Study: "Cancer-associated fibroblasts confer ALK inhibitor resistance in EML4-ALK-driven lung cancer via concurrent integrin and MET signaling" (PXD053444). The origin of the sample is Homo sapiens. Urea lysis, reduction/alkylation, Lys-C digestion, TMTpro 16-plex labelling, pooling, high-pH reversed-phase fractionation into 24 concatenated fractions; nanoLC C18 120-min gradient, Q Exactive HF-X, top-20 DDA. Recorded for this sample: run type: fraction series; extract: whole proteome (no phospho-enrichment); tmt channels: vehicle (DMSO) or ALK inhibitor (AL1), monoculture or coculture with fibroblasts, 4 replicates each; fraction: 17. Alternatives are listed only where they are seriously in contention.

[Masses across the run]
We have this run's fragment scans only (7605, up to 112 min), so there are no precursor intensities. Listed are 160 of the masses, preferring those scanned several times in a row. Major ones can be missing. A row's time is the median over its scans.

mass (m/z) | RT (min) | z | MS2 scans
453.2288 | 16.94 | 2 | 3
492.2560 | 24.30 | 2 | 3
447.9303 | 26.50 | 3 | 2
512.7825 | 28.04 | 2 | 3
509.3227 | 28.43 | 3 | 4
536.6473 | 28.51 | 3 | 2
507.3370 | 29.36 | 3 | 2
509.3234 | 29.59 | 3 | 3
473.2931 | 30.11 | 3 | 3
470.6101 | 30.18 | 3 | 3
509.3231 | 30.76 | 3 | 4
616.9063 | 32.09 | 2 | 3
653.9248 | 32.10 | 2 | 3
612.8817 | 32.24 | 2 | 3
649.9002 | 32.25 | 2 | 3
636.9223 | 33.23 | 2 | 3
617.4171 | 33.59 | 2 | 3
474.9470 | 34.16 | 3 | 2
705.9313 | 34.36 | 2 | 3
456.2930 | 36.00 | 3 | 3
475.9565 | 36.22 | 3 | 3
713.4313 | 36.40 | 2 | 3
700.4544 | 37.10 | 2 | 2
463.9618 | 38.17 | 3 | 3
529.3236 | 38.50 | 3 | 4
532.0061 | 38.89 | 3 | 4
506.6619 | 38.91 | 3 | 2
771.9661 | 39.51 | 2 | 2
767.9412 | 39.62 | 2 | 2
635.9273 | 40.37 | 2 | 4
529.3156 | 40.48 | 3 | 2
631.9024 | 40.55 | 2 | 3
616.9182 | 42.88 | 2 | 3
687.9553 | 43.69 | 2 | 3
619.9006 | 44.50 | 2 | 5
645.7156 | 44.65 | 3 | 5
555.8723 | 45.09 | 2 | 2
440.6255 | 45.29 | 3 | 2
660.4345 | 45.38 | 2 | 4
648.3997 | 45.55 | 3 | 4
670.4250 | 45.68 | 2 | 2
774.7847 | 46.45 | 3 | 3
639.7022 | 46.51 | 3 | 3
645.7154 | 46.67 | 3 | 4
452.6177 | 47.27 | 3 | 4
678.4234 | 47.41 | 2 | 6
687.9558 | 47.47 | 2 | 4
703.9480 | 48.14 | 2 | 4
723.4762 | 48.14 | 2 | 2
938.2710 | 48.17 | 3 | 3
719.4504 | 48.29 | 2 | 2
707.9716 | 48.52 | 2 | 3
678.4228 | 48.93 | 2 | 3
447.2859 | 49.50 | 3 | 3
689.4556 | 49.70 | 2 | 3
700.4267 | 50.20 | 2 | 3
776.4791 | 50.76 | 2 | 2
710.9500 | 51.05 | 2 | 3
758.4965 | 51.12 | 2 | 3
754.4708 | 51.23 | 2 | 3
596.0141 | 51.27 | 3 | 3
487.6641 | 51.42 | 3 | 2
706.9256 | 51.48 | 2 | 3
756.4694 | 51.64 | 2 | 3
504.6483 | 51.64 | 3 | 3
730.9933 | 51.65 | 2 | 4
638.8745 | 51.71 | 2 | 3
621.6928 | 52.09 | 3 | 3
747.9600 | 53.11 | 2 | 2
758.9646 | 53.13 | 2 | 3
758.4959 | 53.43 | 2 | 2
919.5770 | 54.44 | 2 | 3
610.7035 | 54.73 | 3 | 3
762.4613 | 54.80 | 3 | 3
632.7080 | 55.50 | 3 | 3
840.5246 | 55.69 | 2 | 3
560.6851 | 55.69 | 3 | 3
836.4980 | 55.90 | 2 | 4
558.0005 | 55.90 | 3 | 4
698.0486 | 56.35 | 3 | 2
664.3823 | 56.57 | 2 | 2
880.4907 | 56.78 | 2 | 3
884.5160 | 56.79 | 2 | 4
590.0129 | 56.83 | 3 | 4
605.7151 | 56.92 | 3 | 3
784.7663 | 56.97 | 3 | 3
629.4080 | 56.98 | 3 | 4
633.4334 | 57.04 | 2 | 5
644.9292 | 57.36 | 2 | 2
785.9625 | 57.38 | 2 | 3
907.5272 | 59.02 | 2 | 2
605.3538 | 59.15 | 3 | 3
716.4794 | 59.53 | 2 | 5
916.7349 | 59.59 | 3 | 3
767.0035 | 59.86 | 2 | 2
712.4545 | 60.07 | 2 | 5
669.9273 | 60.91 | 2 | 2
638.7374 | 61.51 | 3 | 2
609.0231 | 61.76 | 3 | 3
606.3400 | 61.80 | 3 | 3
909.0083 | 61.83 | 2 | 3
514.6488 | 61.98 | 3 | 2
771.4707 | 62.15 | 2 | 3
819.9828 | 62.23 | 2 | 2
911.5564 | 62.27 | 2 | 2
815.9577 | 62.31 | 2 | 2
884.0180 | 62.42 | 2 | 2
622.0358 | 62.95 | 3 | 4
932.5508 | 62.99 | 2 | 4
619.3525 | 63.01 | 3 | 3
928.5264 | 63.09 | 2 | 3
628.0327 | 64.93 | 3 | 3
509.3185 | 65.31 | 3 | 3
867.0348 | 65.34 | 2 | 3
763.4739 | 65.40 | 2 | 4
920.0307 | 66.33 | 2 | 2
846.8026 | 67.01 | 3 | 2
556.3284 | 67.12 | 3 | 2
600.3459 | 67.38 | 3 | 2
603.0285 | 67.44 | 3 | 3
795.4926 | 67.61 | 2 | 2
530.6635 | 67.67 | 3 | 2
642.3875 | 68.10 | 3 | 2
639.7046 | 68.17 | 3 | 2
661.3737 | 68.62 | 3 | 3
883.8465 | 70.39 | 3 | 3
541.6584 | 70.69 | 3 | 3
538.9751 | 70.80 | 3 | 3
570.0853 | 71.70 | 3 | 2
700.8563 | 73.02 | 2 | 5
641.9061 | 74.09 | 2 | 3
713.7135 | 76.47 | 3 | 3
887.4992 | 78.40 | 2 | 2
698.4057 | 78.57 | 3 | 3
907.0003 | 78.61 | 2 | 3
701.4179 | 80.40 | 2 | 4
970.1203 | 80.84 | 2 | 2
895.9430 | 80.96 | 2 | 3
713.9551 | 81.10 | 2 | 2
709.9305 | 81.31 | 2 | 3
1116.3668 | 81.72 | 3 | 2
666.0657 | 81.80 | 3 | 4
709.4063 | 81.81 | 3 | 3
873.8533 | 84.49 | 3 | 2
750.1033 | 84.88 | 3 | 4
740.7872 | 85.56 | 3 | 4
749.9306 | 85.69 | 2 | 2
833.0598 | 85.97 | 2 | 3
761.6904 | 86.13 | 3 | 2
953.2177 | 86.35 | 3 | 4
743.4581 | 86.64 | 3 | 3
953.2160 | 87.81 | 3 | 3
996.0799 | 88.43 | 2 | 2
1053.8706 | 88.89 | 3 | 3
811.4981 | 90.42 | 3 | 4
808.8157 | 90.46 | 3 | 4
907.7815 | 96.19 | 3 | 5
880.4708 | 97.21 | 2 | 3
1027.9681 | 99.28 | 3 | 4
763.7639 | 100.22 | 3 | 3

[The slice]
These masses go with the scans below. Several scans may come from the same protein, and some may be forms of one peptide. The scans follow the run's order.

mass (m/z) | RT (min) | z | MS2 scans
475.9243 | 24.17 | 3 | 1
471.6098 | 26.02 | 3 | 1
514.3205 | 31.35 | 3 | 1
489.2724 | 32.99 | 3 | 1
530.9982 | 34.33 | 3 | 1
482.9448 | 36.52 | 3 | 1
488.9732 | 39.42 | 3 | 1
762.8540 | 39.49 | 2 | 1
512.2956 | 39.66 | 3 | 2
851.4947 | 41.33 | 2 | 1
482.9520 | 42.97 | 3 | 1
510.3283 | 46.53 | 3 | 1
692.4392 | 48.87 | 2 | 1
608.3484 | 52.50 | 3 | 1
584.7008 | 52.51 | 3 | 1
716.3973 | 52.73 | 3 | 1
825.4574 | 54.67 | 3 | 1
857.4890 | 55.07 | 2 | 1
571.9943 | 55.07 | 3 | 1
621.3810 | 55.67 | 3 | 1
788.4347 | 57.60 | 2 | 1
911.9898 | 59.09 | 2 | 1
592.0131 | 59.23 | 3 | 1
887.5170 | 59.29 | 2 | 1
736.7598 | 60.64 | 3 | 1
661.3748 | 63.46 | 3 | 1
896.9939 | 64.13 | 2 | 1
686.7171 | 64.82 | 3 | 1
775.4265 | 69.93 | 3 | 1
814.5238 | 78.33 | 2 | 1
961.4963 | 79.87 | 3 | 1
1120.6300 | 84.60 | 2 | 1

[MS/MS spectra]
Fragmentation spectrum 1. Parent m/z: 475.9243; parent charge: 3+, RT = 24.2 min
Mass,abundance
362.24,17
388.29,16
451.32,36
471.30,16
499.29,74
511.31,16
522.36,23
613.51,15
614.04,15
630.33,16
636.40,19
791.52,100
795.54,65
Labelled peaks: 451.32 = y1, 522.36 = y2, 636.40 = y3, 362.24 = b1, 499.29 = b2, 630.33 = b3, 471.30 = a2
Best candidate: [+304.2071]-GHMC[+57.0215]NAK[+304.2071]
Posterior probability: 0.99
Protein: Gamma-tubulin complex component 3 (TUBGCP3, Q96CW5)

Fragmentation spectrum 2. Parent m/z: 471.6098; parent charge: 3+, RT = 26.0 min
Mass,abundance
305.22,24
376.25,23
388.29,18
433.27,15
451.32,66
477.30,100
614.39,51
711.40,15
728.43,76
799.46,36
Labelled peaks: 451.32 = y1, 614.39 = y2, 728.43 = y3, 799.46 = y4, 376.25 = b1, 477.30 = b2, 711.40 = y3-NH3, 305.22 = whole tag
Best candidate: [+304.2071]-ATHANYK[+304.2071]
Posterior probability: 0.99
Protein: Huntingtin (HTT, P42858)

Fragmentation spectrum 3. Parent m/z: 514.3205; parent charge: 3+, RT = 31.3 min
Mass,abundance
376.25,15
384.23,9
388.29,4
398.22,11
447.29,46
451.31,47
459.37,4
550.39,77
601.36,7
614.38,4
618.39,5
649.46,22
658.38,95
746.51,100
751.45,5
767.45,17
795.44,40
Labelled peaks: 451.31 = y1, 550.39 = y2, 649.46 = y3, 746.51 = y4, 376.25 = b1, 447.29 = b2, 601.36 = b4, 658.38 = b5, 795.44 = b6, 398.22 = b6²⁺, 767.45 = a6
Best candidate: [+304.2071]-AAPGGHPVVK[+304.2071]
Posterior probability: 0.99
Protein: Nuclear factor of activated T-cells, cytoplasmic 4 (NFATC4, Q14934)

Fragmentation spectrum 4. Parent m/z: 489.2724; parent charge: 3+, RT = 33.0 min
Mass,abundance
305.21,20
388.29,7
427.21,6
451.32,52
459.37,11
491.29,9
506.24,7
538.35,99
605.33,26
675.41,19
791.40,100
Labelled peaks: 451.32 = y1, 538.35 = y2, 675.41 = y3, 491.29 = b1, 791.40 = b4, 305.21 = whole tag
Best candidate: [+304.2071]-WNADHSK[+304.2071]
Posterior probability: 0.99
Protein: Golgin subfamily A member 5 (GOLGA5, Q8TBA6)

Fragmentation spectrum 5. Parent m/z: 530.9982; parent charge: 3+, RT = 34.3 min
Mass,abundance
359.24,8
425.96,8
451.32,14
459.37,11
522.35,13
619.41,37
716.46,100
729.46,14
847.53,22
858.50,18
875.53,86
Labelled peaks: 451.32 = y1, 522.35 = y2, 619.41 = y3, 716.46 = y4, 875.53 = b5, 729.46 = b4-NH3, 858.50 = b5-NH3, 847.53 = a5
Best candidate: [+304.2071]-RTLAEPPAK[+304.2071]
Posterior probability: 0.99
Protein: Nucleolar protein 6 (NOL6, Q9H6R4)

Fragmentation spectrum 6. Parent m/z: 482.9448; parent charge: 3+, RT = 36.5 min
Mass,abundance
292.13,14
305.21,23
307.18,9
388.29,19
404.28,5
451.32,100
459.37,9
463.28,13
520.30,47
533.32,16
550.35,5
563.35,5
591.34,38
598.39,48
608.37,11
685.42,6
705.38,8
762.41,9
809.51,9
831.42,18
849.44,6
Labelled peaks: 451.32 = y1, 598.39 = y2, 685.42 = y3, 520.30 = b3, 591.34 = b4, 705.38 = b5, 762.41 = b6, 849.44 = b7, 831.42 = b7-H2O, 563.35 = a4, 305.21 = whole tag
Best candidate: [+304.2071]-GTGANGSFK[+304.2071]
Posterior probability: 0.99
Protein: Histone H1.10 (H1-10, Q92522)

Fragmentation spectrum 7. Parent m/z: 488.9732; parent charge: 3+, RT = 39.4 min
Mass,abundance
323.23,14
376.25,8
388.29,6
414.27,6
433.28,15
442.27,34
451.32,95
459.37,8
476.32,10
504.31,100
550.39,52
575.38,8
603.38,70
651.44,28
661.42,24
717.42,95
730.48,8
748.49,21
Labelled peaks: 451.32 = y1, 651.44 = y3, 748.49 = y4, 376.25 = b1, 433.28 = b2, 504.31 = b3, 603.38 = b4, 717.42 = b5, 730.48 = y4-H2O, 476.32 = a3, 575.38 = a4
Best candidate: [+304.2071]-AGAVNPTVK[+304.2071]
Posterior probability: 0.99
Protein: Dipeptidyl peptidase 4 (DPP4, P27487)

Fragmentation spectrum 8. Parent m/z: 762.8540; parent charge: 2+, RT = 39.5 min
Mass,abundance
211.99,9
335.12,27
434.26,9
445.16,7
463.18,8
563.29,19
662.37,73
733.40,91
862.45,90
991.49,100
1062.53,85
Labelled peaks: 335.12 = y4, 463.18 = y5, 434.26 = b1, 563.29 = b2, 662.37 = b3, 733.40 = b4, 862.45 = b5, 991.49 = b6, 1062.53 = b7, 445.16 = y5-H2O
Best candidate: [+304.2071]-EEVAEEAQSGGD
Posterior probability: 0.99
Protein: Gamma-synuclein (SNCG, O76070)

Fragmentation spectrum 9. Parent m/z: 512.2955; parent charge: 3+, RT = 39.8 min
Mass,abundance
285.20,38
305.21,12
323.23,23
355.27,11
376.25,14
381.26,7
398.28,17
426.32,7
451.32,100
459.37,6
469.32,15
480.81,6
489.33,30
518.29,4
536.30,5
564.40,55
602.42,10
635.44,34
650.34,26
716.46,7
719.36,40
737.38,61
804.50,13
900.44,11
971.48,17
Labelled peaks: 451.32 = y1, 564.40 = y2, 635.44 = y3, 536.30 = b3, 650.34 = b4, 737.38 = b5, 900.44 = b6, 971.48 = b7, 518.29 = b3-H2O, 719.36 = b5-H2O, 305.21 = whole tag
Best candidate: [+304.2071]-GSSNSYAIK[+304.2071]
Posterior probability: 0.99
Protein: Small ribosomal subunit protein uS7 (RPS5, P46782)

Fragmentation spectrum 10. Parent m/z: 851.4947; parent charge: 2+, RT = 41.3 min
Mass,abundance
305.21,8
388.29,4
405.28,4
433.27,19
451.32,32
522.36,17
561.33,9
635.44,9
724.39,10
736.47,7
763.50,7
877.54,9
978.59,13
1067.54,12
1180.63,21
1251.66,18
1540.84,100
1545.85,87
Labelled peaks: 451.32 = y1, 522.36 = y2, 635.44 = y3, 763.50 = y4, 877.54 = y5, 978.59 = y6, 433.27 = b1, 561.33 = b2, 724.39 = b3, 1067.54 = b6, 1180.63 = b7, 1251.66 = b8, 405.28 = a1
Best candidate: [+304.2071]-QQYTNQLAK[+304.2071]
Posterior probability: 0.99
Protein: Syntaxin-7 (STX7, O15400)

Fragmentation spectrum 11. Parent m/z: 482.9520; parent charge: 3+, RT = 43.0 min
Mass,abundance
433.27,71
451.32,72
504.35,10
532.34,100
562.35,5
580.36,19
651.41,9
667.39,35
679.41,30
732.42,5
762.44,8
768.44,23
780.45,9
Labelled peaks: 451.32 = y1, 580.36 = y2, 667.39 = y3, 768.44 = y4, 433.27 = b1, 532.34 = b2, 679.41 = b3, 780.45 = b4, 562.35 = y2-H2O, 762.44 = b4-H2O, 504.35 = a2, 651.41 = a3
Best candidate: [+304.2071]-QVFTSEK[+304.2071]
Posterior probability: 0.99
Protein: Stalled ribosome sensor GCN1 (GCN1, Q92616)

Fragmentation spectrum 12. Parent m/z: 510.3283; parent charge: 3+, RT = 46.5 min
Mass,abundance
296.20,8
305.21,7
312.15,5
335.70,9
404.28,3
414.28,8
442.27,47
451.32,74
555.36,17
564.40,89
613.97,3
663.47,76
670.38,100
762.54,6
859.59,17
Labelled peaks: 451.32 = y1, 564.40 = y2, 663.47 = y3, 762.54 = y4, 859.59 = y5, 442.27 = b1, 555.36 = b2, 670.38 = b3, 335.70 = b3²⁺, 414.28 = a1, 296.20 = int PVV, 312.15 = int DPV, 305.21 = whole tag
Best candidate: [+304.2071]-HIDPVVLK[+304.2071]
Posterior probability: 0.99
Protein: COMM domain-containing protein 3 (COMMD3, Q9UBI1)

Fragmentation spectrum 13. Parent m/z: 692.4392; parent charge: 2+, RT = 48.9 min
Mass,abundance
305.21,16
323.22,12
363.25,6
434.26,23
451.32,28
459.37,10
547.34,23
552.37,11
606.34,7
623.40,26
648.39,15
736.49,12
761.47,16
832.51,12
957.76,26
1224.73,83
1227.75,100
Labelled peaks: 451.32 = y1, 552.37 = y2, 623.40 = y3, 736.49 = y4, 434.26 = b1, 547.34 = b2, 648.39 = b3, 761.47 = b4, 832.51 = b5, 305.21 = whole tag
Best candidate: [+304.2071]-ELTIATK[+304.2071]
Posterior probability: 0.99
Protein: Brefeldin A-inhibited guanine nucleotide-exchange protein 2 (ARFGEF2, Q9Y6D5)

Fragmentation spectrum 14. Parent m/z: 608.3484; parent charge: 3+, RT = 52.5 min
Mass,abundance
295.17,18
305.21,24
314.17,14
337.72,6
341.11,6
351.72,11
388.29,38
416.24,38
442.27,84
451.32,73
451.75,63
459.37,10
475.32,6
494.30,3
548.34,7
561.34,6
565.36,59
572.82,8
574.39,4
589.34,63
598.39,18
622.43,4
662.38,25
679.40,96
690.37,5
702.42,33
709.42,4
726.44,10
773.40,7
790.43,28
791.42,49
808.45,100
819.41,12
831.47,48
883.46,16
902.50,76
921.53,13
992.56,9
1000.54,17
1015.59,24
Labelled peaks: 451.32 = y1, 565.36 = y2, 679.40 = y3, 808.45 = y4, 921.53 = y5, 992.56 = y6, 442.27 = b1, 589.34 = b2, 295.17 = b2²⁺, 702.42 = b3, 351.72 = b3²⁺, 831.47 = b4, 416.24 = b4²⁺, 902.50 = b5, 1015.59 = b6, 572.82 = b7²⁺, 548.34 = y2-NH3, 662.38 = y3-NH3, 790.43 = y4-H2O, 791.42 = y4-NH3, 561.34 = a2, 314.17 = int LEA, 305.21 = whole tag
Best candidate: [+304.2071]-HFLEAIENNK[+304.2071]
Posterior probability: 0.99
Protein: Zinc finger CCCH domain-containing protein 15 (ZC3H15, Q8WU90)

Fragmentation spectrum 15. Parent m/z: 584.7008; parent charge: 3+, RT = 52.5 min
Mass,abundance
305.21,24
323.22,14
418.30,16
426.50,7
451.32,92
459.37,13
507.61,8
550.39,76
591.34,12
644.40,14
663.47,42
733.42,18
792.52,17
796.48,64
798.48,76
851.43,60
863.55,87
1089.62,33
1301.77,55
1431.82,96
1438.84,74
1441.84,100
Labelled peaks: 451.32 = y1, 550.39 = y2, 663.47 = y3, 792.52 = y4, 863.55 = y5, 418.30 = b1, 1089.62 = b7, 1301.77 = b9, 644.40 = b3-NH3, 305.21 = whole tag
Best candidate: [+304.2071]-ISRLDAELVK[+304.2071]
Posterior probability: 0.99
Protein: Charged multivesicular body protein 5 (CHMP5, Q9NZZ3)

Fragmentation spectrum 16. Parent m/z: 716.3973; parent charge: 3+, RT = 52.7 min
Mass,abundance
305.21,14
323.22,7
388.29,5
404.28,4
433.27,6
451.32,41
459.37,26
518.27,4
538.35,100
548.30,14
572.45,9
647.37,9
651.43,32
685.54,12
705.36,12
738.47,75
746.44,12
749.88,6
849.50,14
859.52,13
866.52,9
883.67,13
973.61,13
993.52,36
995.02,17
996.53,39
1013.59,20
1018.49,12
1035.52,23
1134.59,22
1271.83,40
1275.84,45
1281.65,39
Labelled peaks: 451.32 = y1, 538.35 = y2, 651.43 = y3, 738.47 = y4, 866.52 = y5, 1013.59 = y6, 1035.52 = b6, 518.27 = b6²⁺, 1134.59 = b7, 1281.65 = b8, 705.36 = b9²⁺, 849.50 = y5-NH3, 1018.49 = b6-NH3, 305.21 = whole tag
Best candidate: [+304.2071]-MRQGEEVFQSLSK[+304.2071]
Posterior probability: 0.99
Protein: Stalled ribosome sensor GCN1 (GCN1, Q92616)

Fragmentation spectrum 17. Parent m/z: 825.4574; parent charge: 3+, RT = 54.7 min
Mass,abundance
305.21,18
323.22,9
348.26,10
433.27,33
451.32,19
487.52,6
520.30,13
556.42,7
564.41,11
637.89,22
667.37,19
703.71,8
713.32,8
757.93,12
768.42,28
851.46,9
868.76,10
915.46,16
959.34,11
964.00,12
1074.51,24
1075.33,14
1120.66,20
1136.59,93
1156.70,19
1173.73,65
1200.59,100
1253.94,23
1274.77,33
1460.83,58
Labelled peaks: 451.32 = y1, 564.41 = y2, 1173.73 = y7, 1274.77 = y8, 637.89 = y8²⁺, 1460.83 = y10, 433.27 = b1, 520.30 = b2, 667.37 = b3, 768.42 = b4, 915.46 = b5, 1200.59 = b8, 1156.70 = y7-NH3, 851.46 = b5-CH4SO, 1136.59 = b8-CH4SO, 305.21 = whole tag
Best candidate: [+304.2071]-QSFTM[+15.9949]VADTPENLRLK[+304.2071]
Posterior probability: 0.99
Protein: LIM and SH3 domain protein 1 (LASP1, Q14847)

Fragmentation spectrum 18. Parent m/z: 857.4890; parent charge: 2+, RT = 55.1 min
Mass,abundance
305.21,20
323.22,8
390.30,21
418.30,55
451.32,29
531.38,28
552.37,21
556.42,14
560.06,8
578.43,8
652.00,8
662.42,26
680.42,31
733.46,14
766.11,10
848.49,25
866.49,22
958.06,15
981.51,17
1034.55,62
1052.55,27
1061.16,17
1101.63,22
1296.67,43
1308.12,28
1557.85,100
Labelled peaks: 451.32 = y1, 552.37 = y2, 680.42 = y4, 866.49 = y6, 981.51 = y7, 1052.55 = y8, 1296.67 = y10, 418.30 = b1, 531.38 = b2, 662.42 = b3, 733.46 = b4, 848.49 = b5, 1034.55 = b7, 390.30 = a1, 305.21 = whole tag
Best candidate: [+304.2071]-ILMADADGATK[+304.2071]
Posterior probability: 0.99
Protein: Dolichyl-phosphate beta-glucosyltransferase (ALG5, Q9Y673)

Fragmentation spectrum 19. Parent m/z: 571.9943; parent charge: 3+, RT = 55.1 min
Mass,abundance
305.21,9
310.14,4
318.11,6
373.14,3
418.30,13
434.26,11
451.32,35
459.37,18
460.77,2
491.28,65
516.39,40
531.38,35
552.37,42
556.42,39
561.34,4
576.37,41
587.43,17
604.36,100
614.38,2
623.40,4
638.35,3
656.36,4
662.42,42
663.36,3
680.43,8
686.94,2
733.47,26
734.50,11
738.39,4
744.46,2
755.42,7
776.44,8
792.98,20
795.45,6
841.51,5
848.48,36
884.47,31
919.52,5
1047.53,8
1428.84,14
Same neutral mass as scan 18, at another charge and at about the same time. Recurring here: that scan's b1, b2, b3, b4, b5, y1, y2 and y4.
Labelled peaks: 451.32 = y1, 552.37 = y2, 623.40 = y3, 680.43 = y4, 795.45 = y5, 418.30 = b1, 531.38 = b2, 662.42 = b3, 733.47 = b4, 848.48 = b5, 919.52 = b6, 318.11 = int MAD, 373.14 = int ADAD, 305.21 = whole tag
Best candidate: [+304.2071]-ILMADADGATK[+304.2071]
Posterior probability: 0.99
Protein: Dolichyl-phosphate beta-glucosyltransferase (ALG5, Q9Y673)

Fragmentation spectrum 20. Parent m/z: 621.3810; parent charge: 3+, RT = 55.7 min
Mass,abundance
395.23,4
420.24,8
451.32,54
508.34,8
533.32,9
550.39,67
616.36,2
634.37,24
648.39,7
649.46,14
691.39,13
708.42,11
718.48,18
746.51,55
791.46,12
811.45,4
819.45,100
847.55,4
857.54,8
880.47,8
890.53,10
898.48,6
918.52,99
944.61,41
Labelled peaks: 451.32 = y1, 550.39 = y2, 649.46 = y3, 746.51 = y4, 847.55 = y5, 944.61 = y6, 420.24 = b1, 533.32 = b2, 634.37 = b3, 691.39 = b4, 819.45 = b5, 918.52 = b6, 616.36 = b3-H2O, 791.46 = a5, 890.53 = a6, 395.23 = int VPTP
Best candidate: [+304.2071]-DLTGQVPTPVVK[+304.2071]
Posterior probability: 0.99
Protein: Microtubule-associated protein 1B (MAP1B, P46821)

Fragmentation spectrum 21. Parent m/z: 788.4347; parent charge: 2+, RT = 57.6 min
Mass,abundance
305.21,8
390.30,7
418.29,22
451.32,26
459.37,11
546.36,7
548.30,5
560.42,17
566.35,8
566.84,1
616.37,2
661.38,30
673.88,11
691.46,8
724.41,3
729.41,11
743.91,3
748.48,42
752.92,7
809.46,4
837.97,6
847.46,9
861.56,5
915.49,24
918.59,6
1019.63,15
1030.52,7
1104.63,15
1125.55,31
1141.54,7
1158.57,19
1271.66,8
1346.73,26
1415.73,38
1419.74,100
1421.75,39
Labelled peaks: 451.32 = y1, 566.35 = y2, 729.41 = y3, 915.49 = y4, 1030.52 = y5, 1158.57 = y6, 418.29 = b1, 546.36 = b2, 661.38 = b3, 847.46 = b4, 1125.55 = b6, 1141.54 = y6-NH3, 390.30 = a1, 305.21 = whole tag
Best candidate: [+304.2071]-IQDWYDK[+304.2071]
Posterior probability: 0.99
Protein: Keratin, type I cytoskeletal 9 (KRT9, P35527) (or a close relative), a common contaminant

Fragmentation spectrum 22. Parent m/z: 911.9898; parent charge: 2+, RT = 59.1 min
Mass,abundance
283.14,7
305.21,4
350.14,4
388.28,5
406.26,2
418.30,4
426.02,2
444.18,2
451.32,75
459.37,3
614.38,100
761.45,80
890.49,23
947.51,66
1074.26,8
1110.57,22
Labelled peaks: no ion series assigned
Best candidate: no reliable match

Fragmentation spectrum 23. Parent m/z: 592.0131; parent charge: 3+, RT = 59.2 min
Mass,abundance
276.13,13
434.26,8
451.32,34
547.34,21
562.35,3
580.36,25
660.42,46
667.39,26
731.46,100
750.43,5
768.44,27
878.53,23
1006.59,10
Labelled peaks: 451.32 = y1, 580.36 = y2, 667.39 = y3, 768.44 = y4, 434.26 = b1, 547.34 = b2, 660.42 = b3, 731.46 = b4, 878.53 = b5, 1006.59 = b6, 562.35 = y2-H2O, 750.43 = y4-H2O, 276.13 = int FQ
Best candidate: [+304.2071]-ELLAFQTSEK[+304.2071]
Posterior probability: 0.99
Protein: Ubiquitin carboxyl-terminal hydrolase 9X (USP9X, Q93008) (or a close relative)

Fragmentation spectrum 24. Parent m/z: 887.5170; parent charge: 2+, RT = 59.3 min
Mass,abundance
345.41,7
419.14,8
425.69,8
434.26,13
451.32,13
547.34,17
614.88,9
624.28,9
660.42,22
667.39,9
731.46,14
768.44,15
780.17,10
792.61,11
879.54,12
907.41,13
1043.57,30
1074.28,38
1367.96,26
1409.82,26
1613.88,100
Same neutral mass as scan 23, at another charge and at about the same time. Shared peaks include that scan's b1, b2, b3, b4, y1, y3 and y4.
Labelled peaks: 451.32 = y1, 667.39 = y3, 768.44 = y4, 1043.57 = y6, 434.26 = b1, 547.34 = b2, 660.42 = b3, 731.46 = b4
Best candidate: [+304.2071]-ELLAFQTSEK[+304.2071]
Posterior probability: 0.99
Protein: Ubiquitin carboxyl-terminal hydrolase 9X (USP9X, Q93008) (or a close relative)

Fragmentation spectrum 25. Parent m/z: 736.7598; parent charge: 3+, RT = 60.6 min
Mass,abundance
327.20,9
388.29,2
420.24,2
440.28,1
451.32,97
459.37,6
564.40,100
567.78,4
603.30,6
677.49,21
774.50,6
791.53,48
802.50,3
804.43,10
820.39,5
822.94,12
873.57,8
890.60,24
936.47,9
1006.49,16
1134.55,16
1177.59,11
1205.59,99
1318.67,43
Labelled peaks: 451.32 = y1, 564.40 = y2, 677.49 = y3, 791.53 = y4, 890.60 = y5, 804.43 = b7, 1006.49 = b9, 1134.55 = b10, 567.78 = b10²⁺, 1205.59 = b11, 603.30 = b11²⁺, 1318.67 = b12, 822.94 = b15²⁺, 774.50 = y4-NH3, 873.57 = y5-NH3, 1177.59 = a11, 327.20 = int IVN, 440.28 = int IVNL
Best candidate: NTVVRAYSDQAIVNLLK[+304.2071]
Posterior probability: 0.99
Protein: Stalled ribosome sensor GCN1 (GCN1, Q92616)

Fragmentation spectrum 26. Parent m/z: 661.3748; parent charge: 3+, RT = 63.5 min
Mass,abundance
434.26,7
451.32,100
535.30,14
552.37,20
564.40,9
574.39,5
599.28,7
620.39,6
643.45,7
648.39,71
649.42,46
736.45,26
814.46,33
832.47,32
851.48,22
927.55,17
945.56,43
Labelled peaks: 451.32 = y1, 552.37 = y2, 649.42 = y3, 736.45 = y4, 851.48 = y5, 434.26 = b1, 535.30 = b2, 648.39 = b3, 832.47 = b5, 945.56 = b6, 814.46 = b5-H2O, 927.55 = b6-H2O, 620.39 = a3, 599.28 = int PSIWD
Best candidate: [+304.2071]-ETLPSIWDSPTK[+304.2071]
Posterior probability: 0.99
Protein: Dolichyl-phosphate beta-glucosyltransferase (ALG5, Q9Y673)

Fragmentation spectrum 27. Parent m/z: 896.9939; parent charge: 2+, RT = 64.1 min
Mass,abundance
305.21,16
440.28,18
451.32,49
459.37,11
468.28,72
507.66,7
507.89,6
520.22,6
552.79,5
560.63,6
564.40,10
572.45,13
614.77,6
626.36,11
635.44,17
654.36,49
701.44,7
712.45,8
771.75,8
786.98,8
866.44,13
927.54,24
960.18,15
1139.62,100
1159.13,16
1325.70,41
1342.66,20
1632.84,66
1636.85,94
Labelled peaks: 451.32 = y1, 564.40 = y2, 635.44 = y3, 927.54 = y5, 1139.62 = y7, 1325.70 = y8, 468.28 = b1, 654.36 = b2, 866.44 = b4, 1342.66 = b8, 440.28 = a1, 626.36 = a2, 305.21 = whole tag
Best candidate: [+304.2071]-YWPDEYALK[+304.2071]
Posterior probability: 0.99
Protein: Tyrosine-protein phosphatase non-receptor type 11 (PTPN11, Q06124)

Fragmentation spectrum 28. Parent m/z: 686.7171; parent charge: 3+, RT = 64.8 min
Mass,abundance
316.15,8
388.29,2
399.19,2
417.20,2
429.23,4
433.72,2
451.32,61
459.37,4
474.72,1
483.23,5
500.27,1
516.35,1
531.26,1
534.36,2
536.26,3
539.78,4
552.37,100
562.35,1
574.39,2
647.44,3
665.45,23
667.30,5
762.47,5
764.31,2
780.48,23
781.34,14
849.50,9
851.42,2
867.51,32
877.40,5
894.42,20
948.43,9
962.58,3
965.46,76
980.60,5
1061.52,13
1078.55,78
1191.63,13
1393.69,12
Labelled peaks: 451.32 = y1, 552.37 = y2, 665.45 = y3, 780.48 = y4, 867.51 = y5, 980.60 = y6, 536.26 = b6, 667.30 = b7, 781.34 = b8, 894.42 = b9, 965.46 = b10, 483.23 = b10²⁺, 1078.55 = b11, 539.78 = b11²⁺, 1191.63 = b12, 1393.69 = b14, 534.36 = y2-H2O, 647.44 = y3-H2O, 762.47 = y4-H2O, 849.50 = y5-H2O, 962.58 = y6-H2O, 764.31 = b8-NH3, 877.40 = b9-NH3, 948.43 = b10-NH3, 474.72 = b10-NH3²⁺, 1061.52 = b11-NH3, 531.26 = b11-NH3²⁺, 316.15 = int LSD, 417.20 = int SDLT, 429.23 = int LLSD
Best candidate: NGGLGHMNIALLSDLTK[+304.2071]
Posterior probability: 0.99
Protein: Thioredoxin-dependent peroxide reductase, mitochondrial (PRDX3, P30048)

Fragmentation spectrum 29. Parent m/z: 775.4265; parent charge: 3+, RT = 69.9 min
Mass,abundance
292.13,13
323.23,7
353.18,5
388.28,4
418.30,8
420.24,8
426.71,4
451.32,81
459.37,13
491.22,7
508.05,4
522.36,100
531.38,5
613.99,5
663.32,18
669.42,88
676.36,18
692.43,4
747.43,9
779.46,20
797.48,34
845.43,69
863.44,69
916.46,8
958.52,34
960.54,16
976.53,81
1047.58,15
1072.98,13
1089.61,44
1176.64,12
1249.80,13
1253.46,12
Labelled peaks: 451.32 = y1, 522.36 = y2, 669.42 = y3, 797.48 = y4, 960.54 = y5, 1047.58 = y6, 420.24 = b1, 663.32 = b3, 863.44 = b5, 976.53 = b6, 1089.61 = b7, 1176.64 = b8, 845.43 = b5-H2O, 958.52 = b6-H2O, 292.13 = int YQ
Best candidate: [+304.2071]-DQDLSILSTSYQFAK[+304.2071]
Posterior probability: 0.99
Protein: Zinc finger FYVE domain-containing protein 16 (ZFYVE16, Q7Z3T8)

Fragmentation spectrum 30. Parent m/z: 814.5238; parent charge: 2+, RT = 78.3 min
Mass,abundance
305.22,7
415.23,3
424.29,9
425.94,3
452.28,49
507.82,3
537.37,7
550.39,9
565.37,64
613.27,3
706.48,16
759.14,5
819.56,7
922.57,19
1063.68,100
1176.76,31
Labelled peaks: 550.39 = y2, 706.48 = y4, 819.56 = y5, 1063.68 = y7, 1176.76 = y8, 452.28 = b1, 565.37 = b2, 922.57 = b5, 424.29 = a1, 537.37 = a2, 415.23 = int PFIG
Best candidate: [+304.2071]-FIPFIGVVK[+304.2071]
Posterior probability: 0.99
Protein: Phosphofurin acidic cluster sorting protein 1 (PACS1, Q6VY07)

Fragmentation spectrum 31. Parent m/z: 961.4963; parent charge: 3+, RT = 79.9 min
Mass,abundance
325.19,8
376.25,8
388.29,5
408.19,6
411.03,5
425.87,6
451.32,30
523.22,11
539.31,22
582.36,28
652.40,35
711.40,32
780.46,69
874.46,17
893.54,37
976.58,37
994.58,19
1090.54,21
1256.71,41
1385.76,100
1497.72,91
Labelled peaks: 451.32 = y1, 582.36 = y2, 711.40 = y3, 874.46 = y4, 1090.54 = y6, 1497.72 = y9, 376.25 = b1, 539.31 = b2, 652.40 = b3, 780.46 = b4, 893.54 = b5, 994.58 = b6, 1256.71 = b8, 1385.76 = b9, 976.58 = b6-H2O, 408.19 = int PYF, 523.22 = int PYFD
Best candidate: [+304.2071]-AYIQITYVEPYFDTYEMK[+304.2071]
Posterior probability: 0.99
Protein: Dedicator of cytokinesis protein 7 (DOCK7, Q96N67)

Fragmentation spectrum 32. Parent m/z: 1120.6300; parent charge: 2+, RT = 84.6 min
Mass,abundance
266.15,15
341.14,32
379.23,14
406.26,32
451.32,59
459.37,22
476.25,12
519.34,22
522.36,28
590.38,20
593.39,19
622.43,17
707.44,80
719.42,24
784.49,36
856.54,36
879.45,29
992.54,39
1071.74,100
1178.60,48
Labelled peaks: 451.32 = y1, 522.36 = y2, 593.39 = y3, 707.44 = y4, 406.26 = b1, 519.34 = b2, 590.38 = b3, 719.42 = b4, 879.45 = b5, 992.54 = b6, 1178.60 = b8
Best candidate: [+304.2071]-TIAEC[+57.0215]LADELINAAK[+304.2071]
Posterior probability: 0.99
Protein: Small ribosomal subunit protein uS7 (RPS5, P46782)

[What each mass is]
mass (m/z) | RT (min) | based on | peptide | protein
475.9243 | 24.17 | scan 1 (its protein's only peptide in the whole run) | [+304.2071]-GHMC[+57.0215]NAK[+304.2071] | TUBGCP3 (rests on one peptide)
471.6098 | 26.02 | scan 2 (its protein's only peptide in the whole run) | [+304.2071]-ATHANYK[+304.2071] | HTT (rests on one peptide)
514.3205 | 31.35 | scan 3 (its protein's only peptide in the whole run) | [+304.2071]-AAPGGHPVVK[+304.2071] | NFATC4 (rests on one peptide)
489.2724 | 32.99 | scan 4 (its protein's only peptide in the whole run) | [+304.2071]-WNADHSK[+304.2071] | GOLGA5 (rests on one peptide)
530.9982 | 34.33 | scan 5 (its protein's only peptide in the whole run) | [+304.2071]-RTLAEPPAK[+304.2071] | NOL6 (rests on one peptide)
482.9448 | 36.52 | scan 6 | [+304.2071]-GTGANGSFK[+304.2071] | H1-10
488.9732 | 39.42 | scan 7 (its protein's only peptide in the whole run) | [+304.2071]-AGAVNPTVK[+304.2071] | DPP4 (rests on one peptide)
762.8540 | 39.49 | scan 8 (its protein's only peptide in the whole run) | [+304.2071]-EEVAEEAQSGGD | SNCG (rests on one peptide)
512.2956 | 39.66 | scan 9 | [+304.2071]-GSSNSYAIK[+304.2071] | RPS5
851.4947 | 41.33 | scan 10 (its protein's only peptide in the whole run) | [+304.2071]-QQYTNQLAK[+304.2071] | STX7 (rests on one peptide)
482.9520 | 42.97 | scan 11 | [+304.2071]-QVFTSEK[+304.2071] | GCN1
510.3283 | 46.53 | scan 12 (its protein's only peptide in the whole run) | [+304.2071]-HIDPVVLK[+304.2071] | COMMD3 (rests on one peptide)
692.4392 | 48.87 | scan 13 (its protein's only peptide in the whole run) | [+304.2071]-ELTIATK[+304.2071] | ARFGEF2 (rests on one peptide)
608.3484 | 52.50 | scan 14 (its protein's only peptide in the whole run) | [+304.2071]-HFLEAIENNK[+304.2071] | ZC3H15 (rests on one peptide)
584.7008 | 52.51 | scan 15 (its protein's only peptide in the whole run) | [+304.2071]-ISRLDAELVK[+304.2071] | CHMP5 (rests on one peptide)
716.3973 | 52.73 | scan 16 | [+304.2071]-MRQGEEVFQSLSK[+304.2071] | GCN1
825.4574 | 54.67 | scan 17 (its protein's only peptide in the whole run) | [+304.2071]-QSFTM[+15.9949]VADTPENLRLK[+304.2071] | LASP1 (rests on one peptide)
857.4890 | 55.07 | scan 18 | [+304.2071]-ILMADADGATK[+304.2071] | ALG5
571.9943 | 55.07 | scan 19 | [+304.2071]-ILMADADGATK[+304.2071] | ALG5
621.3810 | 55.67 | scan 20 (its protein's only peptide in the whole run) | [+304.2071]-DLTGQVPTPVVK[+304.2071] | MAP1B (rests on one peptide)
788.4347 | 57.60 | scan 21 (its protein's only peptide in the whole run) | [+304.2071]-IQDWYDK[+304.2071] | KRT9 (or a close relative), a contaminant (rests on one peptide)
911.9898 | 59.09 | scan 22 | unknown | -
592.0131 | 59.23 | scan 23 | [+304.2071]-ELLAFQTSEK[+304.2071] | USP9X (or a close relative)
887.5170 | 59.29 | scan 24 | [+304.2071]-ELLAFQTSEK[+304.2071] | USP9X (or a close relative)
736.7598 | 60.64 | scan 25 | NTVVRAYSDQAIVNLLK[+304.2071] | GCN1
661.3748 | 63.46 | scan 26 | [+304.2071]-ETLPSIWDSPTK[+304.2071] | ALG5
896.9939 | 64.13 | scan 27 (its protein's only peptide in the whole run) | [+304.2071]-YWPDEYALK[+304.2071] | PTPN11 (rests on one peptide)
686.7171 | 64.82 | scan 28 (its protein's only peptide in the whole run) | NGGLGHMNIALLSDLTK[+304.2071] | PRDX3 (rests on one peptide)
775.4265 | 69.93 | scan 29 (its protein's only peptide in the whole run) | [+304.2071]-DQDLSILSTSYQFAK[+304.2071] | ZFYVE16 (rests on one peptide)
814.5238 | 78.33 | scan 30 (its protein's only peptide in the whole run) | [+304.2071]-FIPFIGVVK[+304.2071] | PACS1 (rests on one peptide)
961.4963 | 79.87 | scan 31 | [+304.2071]-AYIQITYVEPYFDTYEMK[+304.2071] | DOCK7
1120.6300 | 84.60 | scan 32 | [+304.2071]-TIAEC[+57.0215]LADELINAAK[+304.2071] | RPS5

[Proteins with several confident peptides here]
- Scans 9 and 32: 2 peptides of Small ribosomal subunit protein uS7 (RPS5, P46782). These scans cover residues 168-191 of its 204 residues.
- Scans 11, 16 and 25: 3 peptides of Stalled ribosome sensor GCN1 (GCN1, Q92616). These scans cover residues 523-529 and 2605-2634 of its 2671 residues.
- Scans 18, 19 and 26: 2 peptides of Dolichyl-phosphate beta-glucosyltransferase (ALG5, Q9Y673). These scans cover residues 54-65 and 159-169 of its 324 residues.